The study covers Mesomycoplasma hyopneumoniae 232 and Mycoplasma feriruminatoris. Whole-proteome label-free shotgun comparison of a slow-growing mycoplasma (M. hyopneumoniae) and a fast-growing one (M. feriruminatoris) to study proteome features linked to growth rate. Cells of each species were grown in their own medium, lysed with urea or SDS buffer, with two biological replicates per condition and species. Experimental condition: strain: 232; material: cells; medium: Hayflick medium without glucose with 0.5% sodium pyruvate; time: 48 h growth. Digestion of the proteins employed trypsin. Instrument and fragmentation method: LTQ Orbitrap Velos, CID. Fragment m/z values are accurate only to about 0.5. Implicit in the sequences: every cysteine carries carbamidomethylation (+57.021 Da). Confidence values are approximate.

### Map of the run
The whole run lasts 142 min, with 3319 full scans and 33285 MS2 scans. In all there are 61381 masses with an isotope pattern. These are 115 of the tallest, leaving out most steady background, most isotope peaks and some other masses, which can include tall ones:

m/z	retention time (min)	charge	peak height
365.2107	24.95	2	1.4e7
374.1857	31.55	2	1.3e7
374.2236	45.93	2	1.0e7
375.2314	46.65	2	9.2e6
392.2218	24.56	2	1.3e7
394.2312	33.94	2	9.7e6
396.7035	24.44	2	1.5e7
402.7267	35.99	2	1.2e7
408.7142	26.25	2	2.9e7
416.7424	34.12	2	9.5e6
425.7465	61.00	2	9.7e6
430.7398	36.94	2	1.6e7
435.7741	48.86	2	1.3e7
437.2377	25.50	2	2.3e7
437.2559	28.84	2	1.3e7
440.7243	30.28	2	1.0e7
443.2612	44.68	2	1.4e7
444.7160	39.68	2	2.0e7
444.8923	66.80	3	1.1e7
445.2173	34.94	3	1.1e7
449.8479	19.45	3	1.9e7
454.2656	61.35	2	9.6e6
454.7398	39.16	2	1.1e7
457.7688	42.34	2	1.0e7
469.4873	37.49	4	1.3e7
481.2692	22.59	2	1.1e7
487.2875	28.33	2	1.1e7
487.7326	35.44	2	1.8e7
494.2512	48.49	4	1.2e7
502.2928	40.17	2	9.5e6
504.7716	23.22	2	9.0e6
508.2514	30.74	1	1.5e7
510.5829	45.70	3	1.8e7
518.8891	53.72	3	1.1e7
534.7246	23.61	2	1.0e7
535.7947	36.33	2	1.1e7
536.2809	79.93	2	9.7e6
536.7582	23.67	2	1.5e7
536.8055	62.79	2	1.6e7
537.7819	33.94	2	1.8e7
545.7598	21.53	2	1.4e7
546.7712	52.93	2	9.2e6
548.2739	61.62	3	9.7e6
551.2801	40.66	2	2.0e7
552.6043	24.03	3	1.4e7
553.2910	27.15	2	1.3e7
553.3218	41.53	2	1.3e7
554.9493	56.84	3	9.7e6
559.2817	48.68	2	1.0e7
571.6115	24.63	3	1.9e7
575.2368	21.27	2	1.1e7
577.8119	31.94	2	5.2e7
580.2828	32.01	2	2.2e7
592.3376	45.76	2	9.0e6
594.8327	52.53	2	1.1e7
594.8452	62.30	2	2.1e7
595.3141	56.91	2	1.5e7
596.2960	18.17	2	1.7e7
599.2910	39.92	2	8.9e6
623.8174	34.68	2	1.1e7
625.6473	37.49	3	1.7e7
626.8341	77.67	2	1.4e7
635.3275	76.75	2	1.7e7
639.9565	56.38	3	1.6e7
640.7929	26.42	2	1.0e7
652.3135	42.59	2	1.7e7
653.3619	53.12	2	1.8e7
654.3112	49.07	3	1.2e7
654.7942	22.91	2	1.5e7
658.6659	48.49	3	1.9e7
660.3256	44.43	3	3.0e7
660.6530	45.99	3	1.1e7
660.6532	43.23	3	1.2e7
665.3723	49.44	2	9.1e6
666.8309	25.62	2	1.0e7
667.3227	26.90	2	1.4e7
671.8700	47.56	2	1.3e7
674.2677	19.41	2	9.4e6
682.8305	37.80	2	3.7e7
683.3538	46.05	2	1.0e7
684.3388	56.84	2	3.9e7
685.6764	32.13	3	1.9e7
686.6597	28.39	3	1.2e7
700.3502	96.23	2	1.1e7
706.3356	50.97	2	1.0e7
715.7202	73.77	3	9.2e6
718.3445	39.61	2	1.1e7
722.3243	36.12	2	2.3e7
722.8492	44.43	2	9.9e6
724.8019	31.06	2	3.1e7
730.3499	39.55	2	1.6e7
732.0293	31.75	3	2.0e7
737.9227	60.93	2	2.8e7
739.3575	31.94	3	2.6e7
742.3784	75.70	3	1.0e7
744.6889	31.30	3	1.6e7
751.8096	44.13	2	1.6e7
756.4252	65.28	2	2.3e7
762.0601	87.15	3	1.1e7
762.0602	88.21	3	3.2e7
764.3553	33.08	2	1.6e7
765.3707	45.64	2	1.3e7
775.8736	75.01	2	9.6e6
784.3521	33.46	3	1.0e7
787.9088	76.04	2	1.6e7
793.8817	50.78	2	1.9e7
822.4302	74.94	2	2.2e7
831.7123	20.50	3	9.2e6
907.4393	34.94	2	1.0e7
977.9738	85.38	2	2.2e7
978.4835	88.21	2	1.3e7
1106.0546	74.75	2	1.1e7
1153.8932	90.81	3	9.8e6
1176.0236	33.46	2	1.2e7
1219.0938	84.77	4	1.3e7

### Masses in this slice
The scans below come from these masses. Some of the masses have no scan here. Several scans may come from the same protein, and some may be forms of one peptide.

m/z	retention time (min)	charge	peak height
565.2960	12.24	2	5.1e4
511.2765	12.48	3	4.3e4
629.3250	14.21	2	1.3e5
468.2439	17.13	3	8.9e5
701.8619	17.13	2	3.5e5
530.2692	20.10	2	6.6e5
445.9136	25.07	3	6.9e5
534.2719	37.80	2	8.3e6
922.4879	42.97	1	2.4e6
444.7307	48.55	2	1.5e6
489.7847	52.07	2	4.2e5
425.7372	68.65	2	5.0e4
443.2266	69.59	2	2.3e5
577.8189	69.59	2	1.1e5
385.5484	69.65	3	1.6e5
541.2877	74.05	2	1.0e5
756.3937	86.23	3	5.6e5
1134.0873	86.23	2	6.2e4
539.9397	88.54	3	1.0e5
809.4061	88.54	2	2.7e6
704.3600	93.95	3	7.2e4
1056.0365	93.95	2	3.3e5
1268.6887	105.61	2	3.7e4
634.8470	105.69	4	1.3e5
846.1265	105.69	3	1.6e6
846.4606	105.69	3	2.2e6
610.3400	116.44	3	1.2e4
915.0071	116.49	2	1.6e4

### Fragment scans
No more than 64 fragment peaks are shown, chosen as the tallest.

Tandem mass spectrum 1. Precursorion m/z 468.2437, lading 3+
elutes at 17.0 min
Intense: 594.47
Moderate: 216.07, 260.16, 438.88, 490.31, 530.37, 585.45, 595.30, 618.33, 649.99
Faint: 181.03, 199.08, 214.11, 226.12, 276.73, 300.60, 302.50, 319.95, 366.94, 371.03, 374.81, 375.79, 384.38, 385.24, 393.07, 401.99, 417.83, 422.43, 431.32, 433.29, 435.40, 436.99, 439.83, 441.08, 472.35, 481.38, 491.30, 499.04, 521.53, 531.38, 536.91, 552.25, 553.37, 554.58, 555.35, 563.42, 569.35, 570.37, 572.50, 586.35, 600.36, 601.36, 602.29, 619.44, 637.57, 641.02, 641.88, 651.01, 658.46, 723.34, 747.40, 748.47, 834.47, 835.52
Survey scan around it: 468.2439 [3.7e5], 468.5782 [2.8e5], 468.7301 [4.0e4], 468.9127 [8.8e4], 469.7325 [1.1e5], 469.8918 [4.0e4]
Sequences that fit:
1) SQKPQSEQTEIK - very high
Source protein: P146 adhesin like-protein, p97 paralog (p146, Q5ZZM3, Mesomycoplasma hyopneumoniae)
Matched peaks: {"y2+": 260.16, "y4+": 490.31, "y5+": 618.33, "y6+": 747.40, "y7+": 834.47, "y7++": 417.83, "y9++": 530.37, "y10++": 594.47, "y11++": 658.46, "b2+": 216.07, "b5+": 569.35, "y5-H2O+": 600.36, "y10-H2O++": 585.45, "y4+ 13C": 491.30, "y5+ 13C": 619.44, "y6+ 13C": 748.47, "y7+ 13C": 835.52}

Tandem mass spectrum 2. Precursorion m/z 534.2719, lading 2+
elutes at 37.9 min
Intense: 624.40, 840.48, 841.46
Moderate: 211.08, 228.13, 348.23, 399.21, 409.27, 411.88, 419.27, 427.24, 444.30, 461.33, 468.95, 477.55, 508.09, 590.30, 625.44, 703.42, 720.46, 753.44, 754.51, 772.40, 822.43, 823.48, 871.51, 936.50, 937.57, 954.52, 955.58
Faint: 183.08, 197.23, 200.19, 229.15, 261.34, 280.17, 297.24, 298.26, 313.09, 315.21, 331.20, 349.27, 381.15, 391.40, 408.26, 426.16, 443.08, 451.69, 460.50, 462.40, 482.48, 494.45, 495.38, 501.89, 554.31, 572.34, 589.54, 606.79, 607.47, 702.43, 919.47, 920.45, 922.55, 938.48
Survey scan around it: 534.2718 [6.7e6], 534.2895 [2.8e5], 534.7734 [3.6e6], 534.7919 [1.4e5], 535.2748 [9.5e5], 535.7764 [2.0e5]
Sequences that fit:
1) INSEYLSNK - very high
Source protein: P146 adhesin like-protein, p97 paralog (p146, Q5ZZM3, Mesomycoplasma hyopneumoniae)
Matched peaks: {"y2+": 261.34, "y3+": 348.23, "y4+": 461.33, "y5+": 624.40, "y6+": 753.44, "y7+": 840.48, "y8+": 954.52, "b2+": 228.13, "b3+": 315.21, "b6+": 720.46, "y3-NH3+": 331.20, "y7-H2O+": 822.43, "y7-H2O++": 411.88, "y8-H2O+": 936.50, "y8-NH3+": 937.57, "y8-H2O++": 468.95, "b2-NH3+": 211.08, "b3-H2O+": 297.24, "b4-H2O+": 426.16, "b4-NH3+": 427.24, "b5-NH3+": 590.30, "b6-H2O+": 702.43, "b6-NH3+": 703.42, "a2+": 200.19, "y4+ 13C": 462.40, "y5+ 13C": 625.44, "y6+ 13C": 754.51, "y7+ 13C": 841.46, "y8-NH3+ 13C": 938.48, "y8+ 13C": 955.58}

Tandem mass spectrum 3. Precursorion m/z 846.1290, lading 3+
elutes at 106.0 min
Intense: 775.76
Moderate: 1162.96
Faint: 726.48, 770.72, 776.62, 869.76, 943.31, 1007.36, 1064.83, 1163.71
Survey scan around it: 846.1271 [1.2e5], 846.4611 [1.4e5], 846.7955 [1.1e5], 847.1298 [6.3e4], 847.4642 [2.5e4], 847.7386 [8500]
Sequences that fit:
1) LVPVDQFVVNLETDLKPGQAPEK - high
Source protein: P146 adhesin like-protein, p97 paralog (p146, Q5ZZM3, Mesomycoplasma hyopneumoniae)
Matched peaks: {"y19++": 1064.83, "y21++": 1162.96, "y21+++": 775.76}

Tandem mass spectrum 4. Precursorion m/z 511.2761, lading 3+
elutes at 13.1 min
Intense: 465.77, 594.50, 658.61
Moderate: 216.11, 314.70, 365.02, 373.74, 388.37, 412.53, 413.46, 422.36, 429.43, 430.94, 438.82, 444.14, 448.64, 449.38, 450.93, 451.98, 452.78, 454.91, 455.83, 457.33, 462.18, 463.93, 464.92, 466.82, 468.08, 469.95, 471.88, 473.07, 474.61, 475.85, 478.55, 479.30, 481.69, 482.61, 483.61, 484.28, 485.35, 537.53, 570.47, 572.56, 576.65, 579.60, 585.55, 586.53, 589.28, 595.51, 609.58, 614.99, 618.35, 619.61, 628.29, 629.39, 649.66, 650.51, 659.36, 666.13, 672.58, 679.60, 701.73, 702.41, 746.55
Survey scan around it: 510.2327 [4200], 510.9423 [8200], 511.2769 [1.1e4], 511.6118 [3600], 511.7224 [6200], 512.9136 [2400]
Sequences that fit:
1) SQKPQSEQTEIKK picked at isotope +1 - high
Source protein: P146 adhesin like-protein, p97 paralog (p146, Q5ZZM3, Mesomycoplasma hyopneumoniae)
Matched peaks: {"y3+": 388.37, "y5+": 618.35, "y6+": 746.55, "y6++": 373.74, "y8++": 481.69, "y10++": 594.50, "y11++": 658.61, "b2+": 216.11, "b8++": 457.33, "b10++": 572.56}

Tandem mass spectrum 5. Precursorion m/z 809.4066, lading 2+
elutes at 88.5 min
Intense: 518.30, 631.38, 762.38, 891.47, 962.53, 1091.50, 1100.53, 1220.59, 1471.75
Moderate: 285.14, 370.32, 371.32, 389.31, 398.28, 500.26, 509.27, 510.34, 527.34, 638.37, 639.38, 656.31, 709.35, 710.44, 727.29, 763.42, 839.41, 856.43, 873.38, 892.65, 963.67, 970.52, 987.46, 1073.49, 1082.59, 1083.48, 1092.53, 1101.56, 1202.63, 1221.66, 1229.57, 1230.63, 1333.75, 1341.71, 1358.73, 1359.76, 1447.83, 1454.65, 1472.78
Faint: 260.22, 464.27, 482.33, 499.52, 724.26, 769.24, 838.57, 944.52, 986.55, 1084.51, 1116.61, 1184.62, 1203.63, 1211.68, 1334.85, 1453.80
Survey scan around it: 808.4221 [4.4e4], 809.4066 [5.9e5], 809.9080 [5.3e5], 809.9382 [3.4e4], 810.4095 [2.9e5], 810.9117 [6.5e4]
Sequences that fit:
1) GLNIEEAEMLEEIK - very high
Source protein: P146 adhesin like-protein, p97 paralog (p146, Q5ZZM3, Mesomycoplasma hyopneumoniae)
Matched peaks: {"y2+": 260.22, "y3+": 389.31, "y4+": 518.30, "y5+": 631.38, "y6+": 762.38, "y7+": 891.47, "y8+": 962.53, "y9+": 1091.50, "y10+": 1220.59, "y11+": 1333.75, "y12+": 1447.83, "b3+": 285.14, "b4+": 398.28, "b5+": 527.34, "b6+": 656.31, "b7+": 727.29, "b8+": 856.43, "b9+": 987.46, "b10+": 1100.53, "b11+": 1229.57, "b12+": 1358.73, "b13+": 1471.75, "y3-H2O+": 371.32, "y4-H2O+": 500.26, "y7-H2O+": 873.38, "y8-H2O+": 944.52, "y9-H2O+": 1073.49, "y10-H2O+": 1202.63, "b5-H2O+": 509.27, "b5-NH3+": 510.34, "b6-H2O+": 638.37, "b7-H2O+": 709.35, "b7-NH3+": 710.44, "b8-NH3+": 839.41, "b9-NH3+": 970.52, "b10-H2O+": 1082.59, "b10-NH3+": 1083.48, "b11-H2O+": 1211.68, "b12-NH3+": 1341.71, "b13-H2O+": 1453.80, "b13-NH3+": 1454.65, "a4+": 370.32, "y6+ 13C": 763.42, "y7+ 13C": 892.65, "y8+ 13C": 963.67, "b10-NH3+ 13C": 1084.51, "y9+ 13C": 1092.53, "b10+ 13C": 1101.56, "y10+ 13C": 1221.66, "b11+ 13C": 1230.63, "y11+ 13C": 1334.85, "b12+ 13C": 1359.76, "b13+ 13C": 1472.78}

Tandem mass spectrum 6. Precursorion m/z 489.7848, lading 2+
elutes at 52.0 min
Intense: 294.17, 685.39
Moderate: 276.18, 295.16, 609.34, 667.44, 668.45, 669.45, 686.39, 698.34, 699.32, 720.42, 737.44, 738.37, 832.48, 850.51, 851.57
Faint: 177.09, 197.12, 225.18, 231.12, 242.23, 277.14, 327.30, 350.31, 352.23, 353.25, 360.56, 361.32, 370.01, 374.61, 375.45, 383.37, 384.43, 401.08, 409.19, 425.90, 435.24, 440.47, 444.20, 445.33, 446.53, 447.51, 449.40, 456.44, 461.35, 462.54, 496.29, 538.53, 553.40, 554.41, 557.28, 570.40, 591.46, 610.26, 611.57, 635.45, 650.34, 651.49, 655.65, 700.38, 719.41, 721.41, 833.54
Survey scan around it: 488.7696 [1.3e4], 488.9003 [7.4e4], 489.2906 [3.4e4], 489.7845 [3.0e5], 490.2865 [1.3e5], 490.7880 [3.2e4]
Sequences that fit:
1) KLQLSDFK - very high
Source protein: P146 adhesin like-protein, p97 paralog (p146, Q5ZZM3, Mesomycoplasma hyopneumoniae)
Matched peaks: {"y2+": 294.17, "y3+": 409.19, "y4+": 496.29, "y5+": 609.34, "y6+": 737.44, "y7+": 850.51, "b2+": 242.23, "b5+": 570.40, "b6+": 685.39, "y2-H2O+": 276.18, "y6-H2O+": 719.41, "y6-NH3+": 720.42, "b2-NH3+": 225.18, "b3-H2O+": 352.23, "b3-NH3+": 353.25, "b5-NH3+": 553.40, "b6-H2O+": 667.44, "b6-NH3+": 668.45, "y5+ 13C": 610.26, "b6-NH3+ 13C": 669.45, "b6+ 13C": 686.39, "y6-NH3+ 13C": 721.41, "y6+ 13C": 738.37, "y7+ 13C": 851.57}

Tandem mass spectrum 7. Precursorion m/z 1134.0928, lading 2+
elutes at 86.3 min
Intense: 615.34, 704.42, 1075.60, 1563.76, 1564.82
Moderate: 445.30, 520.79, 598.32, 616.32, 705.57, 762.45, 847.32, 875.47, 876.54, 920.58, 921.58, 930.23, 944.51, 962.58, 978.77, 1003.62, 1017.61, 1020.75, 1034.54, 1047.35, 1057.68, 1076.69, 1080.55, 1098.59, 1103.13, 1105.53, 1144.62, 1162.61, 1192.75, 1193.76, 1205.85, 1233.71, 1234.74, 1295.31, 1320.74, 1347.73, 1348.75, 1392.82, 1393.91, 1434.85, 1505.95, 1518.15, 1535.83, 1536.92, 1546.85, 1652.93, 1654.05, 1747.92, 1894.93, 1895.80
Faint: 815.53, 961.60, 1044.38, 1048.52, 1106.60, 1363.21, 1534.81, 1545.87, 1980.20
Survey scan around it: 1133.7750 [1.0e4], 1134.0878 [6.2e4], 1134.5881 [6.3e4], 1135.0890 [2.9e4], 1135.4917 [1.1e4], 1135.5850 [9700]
Sequences that fit:
1) RAGTNDFISLSANSEPSFLIK - very high
Source protein: P146 adhesin like-protein, p97 paralog (p146, Q5ZZM3, Mesomycoplasma hyopneumoniae)
Matched peaks: {"y6+": 704.42, "y8+": 920.58, "y9+": 1034.54, "y10+": 1105.53, "y11+": 1192.75, "y13+": 1392.82, "y14+": 1505.95, "y15+": 1652.93, "y19++": 1020.75, "b6+": 615.34, "b7+": 762.45, "b8+": 875.47, "b9+": 962.58, "b10+": 1075.60, "b11+": 1162.61, "b12+": 1233.71, "b13+": 1347.73, "b14+": 1434.85, "b15+": 1563.76, "b17+": 1747.92, "b18+": 1894.93, "y7-H2O+": 815.53, "y9-NH3+": 1017.61, "y20-H2O++": 1047.35, "b6-NH3+": 598.32, "b9-H2O+": 944.51, "b10-H2O+": 1057.68, "b11-H2O+": 1144.62, "b15-H2O+": 1545.87, "b15-NH3+": 1546.85, "a15+": 1535.83, "b6+ 13C": 616.32, "y6+ 13C": 705.57, "b8+ 13C": 876.54, "y8+ 13C": 921.58, "b10+ 13C": 1076.69, "y10+ 13C": 1106.60, "y11+ 13C": 1193.76, "b12+ 13C": 1234.74, "b13+ 13C": 1348.75, "y13+ 13C": 1393.91, "b15+ 13C": 1564.82, "y15+ 13C": 1654.05, "b18+ 13C": 1895.80}

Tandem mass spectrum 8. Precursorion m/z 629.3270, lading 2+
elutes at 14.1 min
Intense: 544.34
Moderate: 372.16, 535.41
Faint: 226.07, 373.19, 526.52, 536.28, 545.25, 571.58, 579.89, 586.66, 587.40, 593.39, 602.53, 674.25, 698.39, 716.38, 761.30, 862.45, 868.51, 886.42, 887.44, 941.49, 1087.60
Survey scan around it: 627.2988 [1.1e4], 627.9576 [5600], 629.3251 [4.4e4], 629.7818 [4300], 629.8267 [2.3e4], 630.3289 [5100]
Sequences that fit:
1) VAPQTSSSQPKQ - very high
Source protein: P146 adhesin like-protein, p97 paralog (p146, Q5ZZM3, Mesomycoplasma hyopneumoniae)
Matched peaks: {"y3+": 372.16, "y5+": 587.40, "y7+": 761.30, "y8+": 862.45, "y10+": 1087.60, "y10++": 544.34, "y11++": 579.89, "b9+": 886.42, "y10-H2O++": 535.41, "y3+ 13C": 373.19, "b9+ 13C": 887.44}

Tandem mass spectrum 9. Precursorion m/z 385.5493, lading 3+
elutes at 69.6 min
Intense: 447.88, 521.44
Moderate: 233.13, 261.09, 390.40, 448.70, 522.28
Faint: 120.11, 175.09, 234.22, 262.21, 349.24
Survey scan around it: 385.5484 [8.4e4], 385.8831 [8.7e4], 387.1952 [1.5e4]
Sequences that fit:
1) IFDFSITRR - very high
Source protein: P146 adhesin like-protein, p97 paralog (p146, Q5ZZM3, Mesomycoplasma hyopneumoniae)
Matched peaks: {"y1+": 175.09, "y6++": 390.40, "y7++": 447.88, "y8++": 521.44, "b2+": 261.09, "a2+": 233.13, "F immonium": 120.11}

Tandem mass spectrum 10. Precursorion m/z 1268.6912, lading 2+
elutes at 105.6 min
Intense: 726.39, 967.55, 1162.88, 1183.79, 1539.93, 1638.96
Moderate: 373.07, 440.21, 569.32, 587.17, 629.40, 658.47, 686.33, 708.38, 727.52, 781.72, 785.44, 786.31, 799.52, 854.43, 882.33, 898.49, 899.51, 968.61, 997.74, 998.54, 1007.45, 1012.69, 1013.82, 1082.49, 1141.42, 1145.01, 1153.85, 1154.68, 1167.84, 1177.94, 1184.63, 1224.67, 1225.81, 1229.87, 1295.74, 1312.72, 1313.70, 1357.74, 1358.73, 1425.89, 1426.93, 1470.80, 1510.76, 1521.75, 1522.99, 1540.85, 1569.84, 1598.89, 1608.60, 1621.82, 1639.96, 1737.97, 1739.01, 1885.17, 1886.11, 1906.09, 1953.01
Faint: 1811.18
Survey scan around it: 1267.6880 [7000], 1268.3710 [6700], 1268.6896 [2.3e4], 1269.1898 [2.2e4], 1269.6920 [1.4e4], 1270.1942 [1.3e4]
Sequences that fit:
1) LVPVDQFVVNLETDLKPGQAPEK - very high
Source protein: P146 adhesin like-protein, p97 paralog (p146, Q5ZZM3, Mesomycoplasma hyopneumoniae)
Matched peaks: {"y3+": 373.07, "y6+": 629.40, "y7+": 726.39, "y8+": 854.43, "y9+": 967.55, "y10+": 1082.49, "y11+": 1183.79, "y12+": 1312.72, "y13+": 1425.89, "y14+": 1539.93, "y15+": 1638.96, "y16+": 1737.97, "y17+": 1885.17, "y18++": 1007.45, "y21++": 1162.88, "b7+": 799.52, "b8+": 898.49, "b9+": 997.74, "b11+": 1224.67, "b14+": 1569.84, "b16+": 1811.18, "y7-H2O+": 708.38, "y12-NH3+": 1295.74, "y14-H2O+": 1521.75, "y15-NH3+": 1621.82, "y21-H2O++": 1153.85, "y7+ 13C": 727.52, "b8+ 13C": 899.51, "y9+ 13C": 968.61, "y11+ 13C": 1184.63, "b11+ 13C": 1225.81, "y12+ 13C": 1313.70, "y13+ 13C": 1426.93, "y14+ 13C": 1540.85, "y15+ 13C": 1639.96, "y16+ 13C": 1739.01, "y17+ 13C": 1886.11}

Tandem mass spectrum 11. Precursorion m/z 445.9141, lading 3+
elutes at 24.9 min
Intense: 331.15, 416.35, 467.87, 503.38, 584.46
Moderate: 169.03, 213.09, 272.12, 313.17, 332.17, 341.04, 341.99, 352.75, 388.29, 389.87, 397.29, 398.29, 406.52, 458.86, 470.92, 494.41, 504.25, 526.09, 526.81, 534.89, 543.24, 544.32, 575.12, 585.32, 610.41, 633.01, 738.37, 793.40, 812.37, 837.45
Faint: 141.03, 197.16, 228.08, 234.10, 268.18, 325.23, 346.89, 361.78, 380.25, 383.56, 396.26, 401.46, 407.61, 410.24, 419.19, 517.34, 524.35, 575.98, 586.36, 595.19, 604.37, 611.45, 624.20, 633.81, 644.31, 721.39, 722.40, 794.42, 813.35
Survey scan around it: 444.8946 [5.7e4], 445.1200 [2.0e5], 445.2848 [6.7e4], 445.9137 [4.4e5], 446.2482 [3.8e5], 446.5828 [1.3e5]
Sequences that fit:
1) APVQKPATPDPSK - very high
Source protein: P146 adhesin like-protein, p97 paralog (p146, Q5ZZM3, Mesomycoplasma hyopneumoniae)
Matched peaks: {"y2+": 234.10, "y3+": 331.15, "y5+": 543.24, "y5++": 272.12, "y6+": 644.31, "y8+": 812.37, "y9++": 470.92, "y10++": 534.89, "y11++": 584.46, "y12++": 633.01, "b2+": 169.03, "b3+": 268.18, "b4+": 396.26, "b5+": 524.35, "b8+": 793.40, "b8++": 397.29, "b10++": 503.38, "y3-H2O+": 313.17, "y12-H2O+++": 416.35, "b8-H2O++": 388.29, "b10-H2O++": 494.41, "a2+": 141.03, "y5+ 13C": 544.32, "b8+ 13C": 794.42, "y8+ 13C": 813.35}

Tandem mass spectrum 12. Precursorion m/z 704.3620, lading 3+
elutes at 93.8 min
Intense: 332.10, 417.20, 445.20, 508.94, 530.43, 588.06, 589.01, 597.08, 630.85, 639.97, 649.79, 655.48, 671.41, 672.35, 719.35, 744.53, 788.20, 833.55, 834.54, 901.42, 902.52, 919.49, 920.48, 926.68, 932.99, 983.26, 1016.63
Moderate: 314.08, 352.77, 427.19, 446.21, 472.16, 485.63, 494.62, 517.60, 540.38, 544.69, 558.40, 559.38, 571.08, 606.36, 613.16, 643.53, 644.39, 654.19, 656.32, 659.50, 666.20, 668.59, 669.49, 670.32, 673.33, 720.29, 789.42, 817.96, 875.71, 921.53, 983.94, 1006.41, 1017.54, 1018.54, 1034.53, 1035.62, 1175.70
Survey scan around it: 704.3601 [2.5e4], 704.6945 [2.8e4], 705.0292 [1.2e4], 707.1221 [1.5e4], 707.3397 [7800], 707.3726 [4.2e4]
Compared with scan 7, the neutral mass is about 156.11 Da lighter. Shared peaks include that scan's y9+. Shifted by that mass: scan 7's b7+ to 606.36 (b6+ here), b8+ to 719.35 (b7+ here), b10+ to 919.49 (b9+ here), b11+ to 1006.41 (b10+ here).
Sequences that fit:
1) AGTNDFISLSANSEPSFLIK - high
Source protein: P146 adhesin like-protein, p97 paralog (p146, Q5ZZM3, Mesomycoplasma hyopneumoniae)
Matched peaks: {"y6++": 352.77, "y7+": 833.55, "y9+": 1034.53, "y11++": 597.08, "b6+": 606.36, "b7+": 719.35, "b9+": 919.49, "b10+": 1006.41, "b13++": 639.97, "b18++": 926.68, "b19++": 983.26, "b11-H2O++": 530.43, "b13-H2O++": 630.85, "b7+ 13C": 720.29, "y7+ 13C": 834.54, "y9+ 13C": 1035.62}

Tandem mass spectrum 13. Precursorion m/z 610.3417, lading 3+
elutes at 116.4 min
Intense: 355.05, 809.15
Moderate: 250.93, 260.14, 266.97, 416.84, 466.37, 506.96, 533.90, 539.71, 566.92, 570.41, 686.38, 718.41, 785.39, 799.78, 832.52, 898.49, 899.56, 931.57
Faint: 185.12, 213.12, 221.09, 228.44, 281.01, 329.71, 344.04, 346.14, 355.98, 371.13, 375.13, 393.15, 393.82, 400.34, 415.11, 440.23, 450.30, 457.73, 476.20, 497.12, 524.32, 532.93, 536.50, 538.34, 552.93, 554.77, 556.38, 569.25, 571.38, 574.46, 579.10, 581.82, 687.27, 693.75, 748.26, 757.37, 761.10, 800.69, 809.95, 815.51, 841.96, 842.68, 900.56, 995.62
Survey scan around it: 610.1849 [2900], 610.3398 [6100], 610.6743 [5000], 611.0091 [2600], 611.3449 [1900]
Against scan 10, the neutral mass is about 707.36 Da lighter. The peaks in common include scan 10's b8+. Shifted by that mass: that scan's y9+ to 260.14 (y2+ here), y10+ to 375.13 (y3+ here), y11+ to 476.20 (y4+ here), y13+ to 718.41 (y6+ here), y14+ to 832.52 (y7+ here).
Sequences that fit:
1) LVPVDQFVVNLETDLK - very high
Source protein: P146 adhesin like-protein, p97 paralog (p146, Q5ZZM3, Mesomycoplasma hyopneumoniae)
Matched peaks: {"y2+": 260.14, "y3+": 375.13, "y4+": 476.20, "y6+": 718.41, "y7+": 832.52, "y8+": 931.57, "y8++": 466.37, "y14++": 809.15, "b2+": 213.12, "b5+": 524.32, "b8+": 898.49, "b14++": 785.39, "y9-H2O++": 506.96}

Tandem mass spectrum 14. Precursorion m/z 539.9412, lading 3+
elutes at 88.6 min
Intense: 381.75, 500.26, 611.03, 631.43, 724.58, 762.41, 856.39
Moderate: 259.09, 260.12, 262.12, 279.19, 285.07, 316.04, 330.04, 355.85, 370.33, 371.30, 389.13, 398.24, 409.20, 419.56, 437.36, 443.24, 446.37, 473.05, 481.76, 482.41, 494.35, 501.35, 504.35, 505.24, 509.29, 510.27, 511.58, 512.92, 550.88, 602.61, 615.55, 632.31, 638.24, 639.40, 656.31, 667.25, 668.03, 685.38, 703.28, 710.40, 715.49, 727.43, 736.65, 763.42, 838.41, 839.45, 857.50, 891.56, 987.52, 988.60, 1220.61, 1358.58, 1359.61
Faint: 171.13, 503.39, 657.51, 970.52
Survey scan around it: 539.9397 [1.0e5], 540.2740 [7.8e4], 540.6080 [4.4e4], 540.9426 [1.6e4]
The same neutral mass as scan 5, at another charge and at about the same time. Recurring here: that scan's b9+, b12+, y2+, y3+, y5+, y6+, y7+ and y10+.
Sequences that fit:
1) GLNIEEAEMLEEIK - very high
Source protein: P146 adhesin like-protein, p97 paralog (p146, Q5ZZM3, Mesomycoplasma hyopneumoniae)
Matched peaks: {"y2+": 260.12, "y3+": 389.13, "y5+": 631.43, "y6+": 762.41, "y6++": 381.75, "y7+": 891.56, "y7++": 446.37, "y8++": 481.76, "y10+": 1220.61, "y10++": 611.03, "y11++": 667.25, "y12++": 724.58, "b2+": 171.13, "b3+": 285.07, "b4+": 398.24, "b6+": 656.31, "b7+": 727.43, "b8+": 856.39, "b9+": 987.52, "b9++": 494.35, "b10++": 550.88, "b11++": 615.55, "b12+": 1358.58, "b13++": 736.65, "y4-H2O+": 500.26, "y7-H2O++": 437.36, "y12-H2O++": 715.49, "b5-H2O+": 509.29, "b6-H2O+": 638.24, "b6-NH3+": 639.40, "b7-NH3+": 710.40, "b8-H2O+": 838.41, "b9-NH3+": 970.52, "a4+": 370.33, "y4-H2O+ 13C": 501.35, "y5+ 13C": 632.31, "y6+ 13C": 763.42, "b8+ 13C": 857.50, "b9+ 13C": 988.60, "b12+ 13C": 1359.61}

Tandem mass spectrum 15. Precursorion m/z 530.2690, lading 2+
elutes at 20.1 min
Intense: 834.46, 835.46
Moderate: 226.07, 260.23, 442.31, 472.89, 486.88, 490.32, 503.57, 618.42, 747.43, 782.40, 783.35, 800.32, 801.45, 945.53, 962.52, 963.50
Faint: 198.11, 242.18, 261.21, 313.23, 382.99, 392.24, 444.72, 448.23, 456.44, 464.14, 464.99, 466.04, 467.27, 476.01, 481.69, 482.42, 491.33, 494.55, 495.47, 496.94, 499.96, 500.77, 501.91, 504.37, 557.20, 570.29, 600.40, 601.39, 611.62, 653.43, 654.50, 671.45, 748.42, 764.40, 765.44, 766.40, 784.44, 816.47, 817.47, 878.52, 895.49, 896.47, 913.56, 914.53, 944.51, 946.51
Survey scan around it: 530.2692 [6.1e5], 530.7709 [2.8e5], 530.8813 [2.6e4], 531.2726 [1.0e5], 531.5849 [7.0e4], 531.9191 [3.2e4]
Relative to scan 1, the neutral mass is about 343.19 Da lighter. Shared peaks include that scan's y2+, y4+, y5+, y6+ and y7+. Shifted by that mass: scan 1's b5+ to 226.07 (b2+ here).
Sequences that fit:
1) PQSEQTEIK - very high
Source protein: P146 adhesin like-protein, p97 paralog (p146, Q5ZZM3, Mesomycoplasma hyopneumoniae)
Matched peaks: {"y2+": 260.23, "y4+": 490.32, "y5+": 618.42, "y6+": 747.43, "y7+": 834.46, "y8+": 962.52, "b2+": 226.07, "b3+": 313.23, "b4+": 442.31, "b5+": 570.29, "b6+": 671.45, "b7+": 800.32, "b8+": 913.56, "y2-H2O+": 242.18, "y5-H2O+": 600.40, "y5-NH3+": 601.39, "y7-H2O+": 816.47, "y8-H2O+": 944.51, "y8-NH3+": 945.53, "y8-H2O++": 472.89, "b7-H2O+": 782.40, "b8-H2O+": 895.49, "b8-NH3+": 896.47, "a2+": 198.11, "y6+ 13C": 748.42, "b7+ 13C": 801.45, "y7+ 13C": 835.46, "y8-NH3+ 13C": 946.51, "y8+ 13C": 963.50}

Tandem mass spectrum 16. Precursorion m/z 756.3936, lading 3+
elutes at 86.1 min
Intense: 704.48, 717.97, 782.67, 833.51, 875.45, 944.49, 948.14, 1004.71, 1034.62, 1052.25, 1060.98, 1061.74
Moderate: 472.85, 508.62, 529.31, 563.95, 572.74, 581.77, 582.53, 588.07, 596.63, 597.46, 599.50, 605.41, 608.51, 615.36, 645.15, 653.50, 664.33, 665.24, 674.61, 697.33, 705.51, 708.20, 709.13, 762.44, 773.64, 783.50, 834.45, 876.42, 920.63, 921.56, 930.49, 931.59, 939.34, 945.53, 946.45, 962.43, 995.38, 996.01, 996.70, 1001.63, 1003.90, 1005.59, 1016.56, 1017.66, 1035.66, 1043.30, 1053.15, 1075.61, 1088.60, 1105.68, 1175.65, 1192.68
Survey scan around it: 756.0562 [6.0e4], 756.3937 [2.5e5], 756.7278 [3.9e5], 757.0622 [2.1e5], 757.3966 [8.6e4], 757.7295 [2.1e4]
The same neutral mass as scan 7, in a different charge state and at about the same time. Recurring here: that scan's b8+, b9+, b10+, y6+, y8+, y9+, y10+ and y11+.
Sequences that fit:
1) RAGTNDFISLSANSEPSFLIK - very high
Source protein: P146 adhesin like-protein, p97 paralog (p146, Q5ZZM3, Mesomycoplasma hyopneumoniae)
Matched peaks: {"y6+": 704.48, "y7+": 833.51, "y8+": 920.63, "y9+": 1034.62, "y10+": 1105.68, "y11+": 1192.68, "y12++": 653.50, "b6+": 615.36, "b7+": 762.44, "b8+": 875.45, "b9+": 962.43, "b10+": 1075.61, "b11++": 581.77, "b13++": 674.61, "b14++": 717.97, "b15++": 782.67, "b18++": 948.14, "b19++": 1004.71, "b20++": 1060.98, "y9-H2O+": 1016.56, "b9-H2O+": 944.49, "b12-H2O++": 608.51, "b20-H2O++": 1052.25, "y6+ 13C": 705.51, "y7+ 13C": 834.45, "b8+ 13C": 876.42, "y8+ 13C": 921.56, "y9+ 13C": 1035.66}

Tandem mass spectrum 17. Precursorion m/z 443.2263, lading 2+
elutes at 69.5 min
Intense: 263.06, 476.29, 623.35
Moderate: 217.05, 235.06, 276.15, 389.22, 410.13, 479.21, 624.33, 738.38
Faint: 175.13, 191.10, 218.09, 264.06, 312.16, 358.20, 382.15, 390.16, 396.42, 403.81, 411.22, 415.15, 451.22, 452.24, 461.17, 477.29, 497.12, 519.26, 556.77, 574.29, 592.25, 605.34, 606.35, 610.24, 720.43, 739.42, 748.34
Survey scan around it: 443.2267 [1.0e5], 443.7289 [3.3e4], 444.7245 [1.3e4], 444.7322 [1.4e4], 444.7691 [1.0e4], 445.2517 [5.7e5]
Sequences that fit:
1) FDFSITR - very high
Source protein: P146 adhesin like-protein, p97 paralog (p146, Q5ZZM3, Mesomycoplasma hyopneumoniae)
Matched peaks: {"y1+": 175.13, "y2+": 276.15, "y3+": 389.22, "y4+": 476.29, "y5+": 623.35, "y5++": 312.16, "y6+": 738.38, "b2+": 263.06, "b3+": 410.13, "b4+": 497.12, "b5+": 610.24, "y5-H2O+": 605.34, "y6-H2O+": 720.43, "b4-H2O+": 479.21, "b5-H2O+": 592.25, "a2+": 235.06, "y3+ 13C": 390.16, "b3+ 13C": 411.22, "y4+ 13C": 477.29, "y5+ 13C": 624.33, "y6+ 13C": 739.42}

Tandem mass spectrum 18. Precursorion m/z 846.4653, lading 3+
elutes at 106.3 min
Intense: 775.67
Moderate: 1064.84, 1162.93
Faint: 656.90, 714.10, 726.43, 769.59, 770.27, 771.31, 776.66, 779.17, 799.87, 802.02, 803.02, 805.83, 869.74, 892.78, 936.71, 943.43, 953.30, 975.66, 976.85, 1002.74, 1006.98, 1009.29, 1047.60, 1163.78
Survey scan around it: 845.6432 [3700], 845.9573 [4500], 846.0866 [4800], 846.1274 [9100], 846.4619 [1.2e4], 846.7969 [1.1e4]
Sequences that fit:
1) LVPVDQFVVNLETDLKPGQAPEK picked at isotope +1 - high
Source protein: P146 adhesin like-protein, p97 paralog (p146, Q5ZZM3, Mesomycoplasma hyopneumoniae)
Matched peaks: {"y17++": 943.43, "y18++": 1006.98, "y19++": 1064.84, "y21++": 1162.93, "y21+++": 775.67}

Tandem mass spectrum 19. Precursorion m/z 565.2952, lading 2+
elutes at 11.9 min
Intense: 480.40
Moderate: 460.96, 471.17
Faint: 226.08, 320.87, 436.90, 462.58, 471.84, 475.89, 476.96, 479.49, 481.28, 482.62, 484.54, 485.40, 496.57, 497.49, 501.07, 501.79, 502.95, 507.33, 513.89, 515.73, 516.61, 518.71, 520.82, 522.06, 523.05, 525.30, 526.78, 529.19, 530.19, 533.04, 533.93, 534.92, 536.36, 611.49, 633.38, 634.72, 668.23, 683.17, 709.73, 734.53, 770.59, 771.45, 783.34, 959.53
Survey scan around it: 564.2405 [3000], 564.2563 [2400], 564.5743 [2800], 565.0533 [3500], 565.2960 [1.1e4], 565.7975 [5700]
Against scan 8, the neutral mass is about 128.06 Da lighter. Shifted by that mass, divided by the ion's charge: scan 8's y8+ to 734.53 (y7+ here), y10+ to 959.53 (y9+ here), y10++ to 480.40 (y9++ here).
Sequences that fit:
1) VAPQTSSSQPK - high
Source protein: P146 adhesin like-protein, p97 paralog (p146, Q5ZZM3, Mesomycoplasma hyopneumoniae)
Matched peaks: {"y7+": 734.53, "y9+": 959.53, "y9++": 480.40, "y5-NH3+": 529.19}

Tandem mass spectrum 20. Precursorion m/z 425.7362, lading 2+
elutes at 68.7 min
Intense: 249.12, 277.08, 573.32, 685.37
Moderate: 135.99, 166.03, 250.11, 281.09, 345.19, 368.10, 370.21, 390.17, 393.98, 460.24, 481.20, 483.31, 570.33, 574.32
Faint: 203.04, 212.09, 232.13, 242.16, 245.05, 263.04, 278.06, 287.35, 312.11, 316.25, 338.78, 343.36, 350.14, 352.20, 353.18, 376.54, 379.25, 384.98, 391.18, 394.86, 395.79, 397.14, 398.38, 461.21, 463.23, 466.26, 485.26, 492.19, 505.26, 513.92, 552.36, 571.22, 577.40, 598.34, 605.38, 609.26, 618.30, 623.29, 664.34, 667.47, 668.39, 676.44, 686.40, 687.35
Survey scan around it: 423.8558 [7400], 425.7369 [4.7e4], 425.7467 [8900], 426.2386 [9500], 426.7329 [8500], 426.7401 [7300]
Compared with scan 6, the neutral mass is about 128.10 Da lighter. The peaks in common include scan 6's b2+, b5+ and b6+. Shifted by that mass: that scan's y2+ to 166.03 (y1+ here), y3+ to 281.09 (y2+ here), y4+ to 368.10 (y3+ here), y5+ to 481.20 (y4+ here), y6+ to 609.26 (y5+ here).
Sequences that fit:
1) KLQLSDF - very high
Source protein: P146 adhesin like-protein, p97 paralog (p146, Q5ZZM3, Mesomycoplasma hyopneumoniae)
Matched peaks: {"y1+": 166.03, "y2+": 281.09, "y3+": 368.10, "y4+": 481.20, "y5+": 609.26, "b2+": 242.16, "b3+": 370.21, "b4+": 483.31, "b5+": 570.33, "b6+": 685.37, "y4-H2O+": 463.23, "b3-NH3+": 353.18, "b6-H2O+": 667.47, "b6-NH3+": 668.39, "b5+ 13C": 571.22, "b6+ 13C": 686.40}

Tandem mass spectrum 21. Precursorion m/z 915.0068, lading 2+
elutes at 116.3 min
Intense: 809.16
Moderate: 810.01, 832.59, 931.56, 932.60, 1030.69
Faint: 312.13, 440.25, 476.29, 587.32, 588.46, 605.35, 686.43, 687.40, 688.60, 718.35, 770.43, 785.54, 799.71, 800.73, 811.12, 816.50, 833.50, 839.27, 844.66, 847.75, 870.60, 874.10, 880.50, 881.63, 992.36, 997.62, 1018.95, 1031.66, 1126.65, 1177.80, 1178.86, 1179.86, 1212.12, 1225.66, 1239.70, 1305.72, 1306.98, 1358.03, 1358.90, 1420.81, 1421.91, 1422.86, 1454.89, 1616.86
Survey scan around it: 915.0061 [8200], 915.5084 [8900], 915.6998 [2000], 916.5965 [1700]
The same neutral mass as scan 13, at another charge and at about the same time. Shared peaks include scan 13's y7+, y8+ and y14++.
Sequences that fit:
1) LVPVDQFVVNLETDLK - very high
Source protein: P146 adhesin like-protein, p97 paralog (p146, Q5ZZM3, Mesomycoplasma hyopneumoniae)
Matched peaks: {"y7+": 832.59, "y8+": 931.56, "y9+": 1030.69, "y10+": 1177.80, "y12+": 1420.81, "y14+": 1616.86, "y14++": 809.16, "b7+": 799.71, "y5-H2O+": 587.32, "y5-H2O+ 13C": 588.46, "y7+ 13C": 833.50, "y9+ 13C": 1031.66, "y10+ 13C": 1178.86, "y12+ 13C": 1421.91}

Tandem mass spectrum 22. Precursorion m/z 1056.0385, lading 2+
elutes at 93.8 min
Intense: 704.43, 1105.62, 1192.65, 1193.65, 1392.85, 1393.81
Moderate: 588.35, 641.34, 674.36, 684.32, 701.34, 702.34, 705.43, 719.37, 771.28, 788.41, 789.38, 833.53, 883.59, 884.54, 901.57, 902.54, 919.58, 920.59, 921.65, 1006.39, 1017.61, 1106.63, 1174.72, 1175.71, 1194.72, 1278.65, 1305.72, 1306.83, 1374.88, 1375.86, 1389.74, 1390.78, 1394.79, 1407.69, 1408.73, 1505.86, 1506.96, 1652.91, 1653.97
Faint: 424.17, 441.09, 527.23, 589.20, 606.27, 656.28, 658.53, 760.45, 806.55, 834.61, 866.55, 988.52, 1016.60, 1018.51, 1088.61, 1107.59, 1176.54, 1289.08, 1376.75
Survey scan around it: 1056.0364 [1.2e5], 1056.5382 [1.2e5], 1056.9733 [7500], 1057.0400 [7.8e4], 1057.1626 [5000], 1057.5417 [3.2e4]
The same neutral mass as scan 12, at another charge and at about the same time. The peaks in common include that scan's b6+, b7+, b9+, b10+ and y7+.
Sequences that fit:
1) AGTNDFISLSANSEPSFLIK - very high
Source protein: P146 adhesin like-protein, p97 paralog (p146, Q5ZZM3, Mesomycoplasma hyopneumoniae)
Matched peaks: {"y6+": 704.43, "y7+": 833.53, "y8+": 920.59, "y10+": 1105.62, "y11+": 1192.65, "y12+": 1305.72, "y13+": 1392.85, "y14+": 1505.86, "y15+": 1652.91, "y16++": 884.54, "b6+": 606.27, "b7+": 719.37, "b8+": 806.55, "b9+": 919.58, "b10+": 1006.39, "b13+": 1278.65, "b14+": 1407.69, "y9-H2O+": 1016.60, "y9-NH3+": 1017.61, "y10-NH3+": 1088.61, "y11-NH3+": 1175.71, "b5-H2O+": 441.09, "b6-H2O+": 588.35, "b7-H2O+": 701.34, "b8-H2O+": 788.41, "b9-H2O+": 901.57, "b10-H2O+": 988.52, "b14-H2O+": 1389.74, "y6+ 13C": 705.43, "y7+ 13C": 834.61, "y8+ 13C": 921.65, "y9-NH3+ 13C": 1018.51, "y10+ 13C": 1106.63, "y11-NH3+ 13C": 1176.54, "y11+ 13C": 1193.65, "y12+ 13C": 1306.83, "b14-H2O+ 13C": 1390.78, "y13+ 13C": 1393.81, "b14+ 13C": 1408.73, "y14+ 13C": 1506.96, "y15+ 13C": 1653.97}

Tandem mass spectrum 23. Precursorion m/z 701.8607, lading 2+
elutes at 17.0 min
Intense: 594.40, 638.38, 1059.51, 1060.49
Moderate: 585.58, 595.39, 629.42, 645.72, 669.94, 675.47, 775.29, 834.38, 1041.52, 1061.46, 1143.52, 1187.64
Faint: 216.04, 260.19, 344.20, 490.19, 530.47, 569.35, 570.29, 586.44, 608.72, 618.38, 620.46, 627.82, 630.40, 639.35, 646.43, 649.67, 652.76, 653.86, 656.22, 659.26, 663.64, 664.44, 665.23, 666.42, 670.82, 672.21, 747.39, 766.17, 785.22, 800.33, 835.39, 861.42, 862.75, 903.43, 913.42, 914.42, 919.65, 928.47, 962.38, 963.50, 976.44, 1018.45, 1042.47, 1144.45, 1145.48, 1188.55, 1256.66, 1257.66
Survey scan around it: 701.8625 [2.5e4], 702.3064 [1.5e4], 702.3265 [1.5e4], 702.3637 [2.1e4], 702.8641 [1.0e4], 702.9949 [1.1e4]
Same neutral mass as scan 1, in a different charge state and at about the same time. Shared peaks include scan 1's b2+, b5+, y2+, y4+, y5+, y6+, y7+ and y10++.
Sequences that fit:
1) SQKPQSEQTEIK - very high
Source protein: P146 adhesin like-protein, p97 paralog (p146, Q5ZZM3, Mesomycoplasma hyopneumoniae)
Matched peaks: {"y2+": 260.19, "y4+": 490.19, "y5+": 618.38, "y6+": 747.39, "y7+": 834.38, "y8+": 962.38, "y9+": 1059.51, "y10+": 1187.64, "y10++": 594.40, "b2+": 216.04, "b3+": 344.20, "b5+": 569.35, "b8+": 913.42, "b10+": 1143.52, "b11+": 1256.66, "y9-H2O+": 1041.52, "b6-H2O+": 638.38, "y7+ 13C": 835.39, "b8+ 13C": 914.42, "y8+ 13C": 963.50, "y9+ 13C": 1060.49, "b10+ 13C": 1144.45, "y10+ 13C": 1188.55, "b11+ 13C": 1257.66}

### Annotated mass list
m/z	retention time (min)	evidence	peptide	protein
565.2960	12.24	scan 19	VAPQTSSSQPK	p146
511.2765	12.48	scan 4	SQKPQSEQTEIKK picked at isotope +1	p146
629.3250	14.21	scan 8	VAPQTSSSQPKQ	p146
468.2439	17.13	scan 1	SQKPQSEQTEIK	p146
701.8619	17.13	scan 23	SQKPQSEQTEIK	p146
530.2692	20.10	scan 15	PQSEQTEIK	p146
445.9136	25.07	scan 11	APVQKPATPDPSK	p146
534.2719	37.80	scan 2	INSEYLSNK	p146
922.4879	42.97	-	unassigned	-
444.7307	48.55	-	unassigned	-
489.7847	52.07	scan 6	KLQLSDFK	p146
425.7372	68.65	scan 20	KLQLSDF	p146
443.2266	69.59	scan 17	FDFSITR	p146
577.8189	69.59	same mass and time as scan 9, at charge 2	IFDFSITRR	p146
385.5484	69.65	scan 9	IFDFSITRR	p146
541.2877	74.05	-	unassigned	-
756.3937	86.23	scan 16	RAGTNDFISLSANSEPSFLIK	p146
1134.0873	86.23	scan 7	RAGTNDFISLSANSEPSFLIK	p146
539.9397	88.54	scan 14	GLNIEEAEMLEEIK	p146
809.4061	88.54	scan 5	GLNIEEAEMLEEIK	p146
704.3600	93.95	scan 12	AGTNDFISLSANSEPSFLIK	p146
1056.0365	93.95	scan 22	AGTNDFISLSANSEPSFLIK	p146
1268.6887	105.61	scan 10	LVPVDQFVVNLETDLKPGQAPEK	p146
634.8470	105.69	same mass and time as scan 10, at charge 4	LVPVDQFVVNLETDLKPGQAPEK	p146
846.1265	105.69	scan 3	LVPVDQFVVNLETDLKPGQAPEK	p146
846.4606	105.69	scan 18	LVPVDQFVVNLETDLKPGQAPEK picked at isotope +1	p146
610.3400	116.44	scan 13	LVPVDQFVVNLETDLK	p146
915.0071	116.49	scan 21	LVPVDQFVVNLETDLK	p146

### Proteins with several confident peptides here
- Scans 1, 2, 3, 4, 5, 6, 7, 8, 9, 10, 11, 12, 13, 14, 15, 16, 17, 18, 19, 20, 21, 22 and 23: 16 peptides of P146 adhesin like-protein, p97 paralog (p146, Q5ZZM3, Mesomycoplasma hyopneumoniae). These scans cover residues 260-288, 301-350, 367-386, 460-472 and 507-515 of its 1317 residues.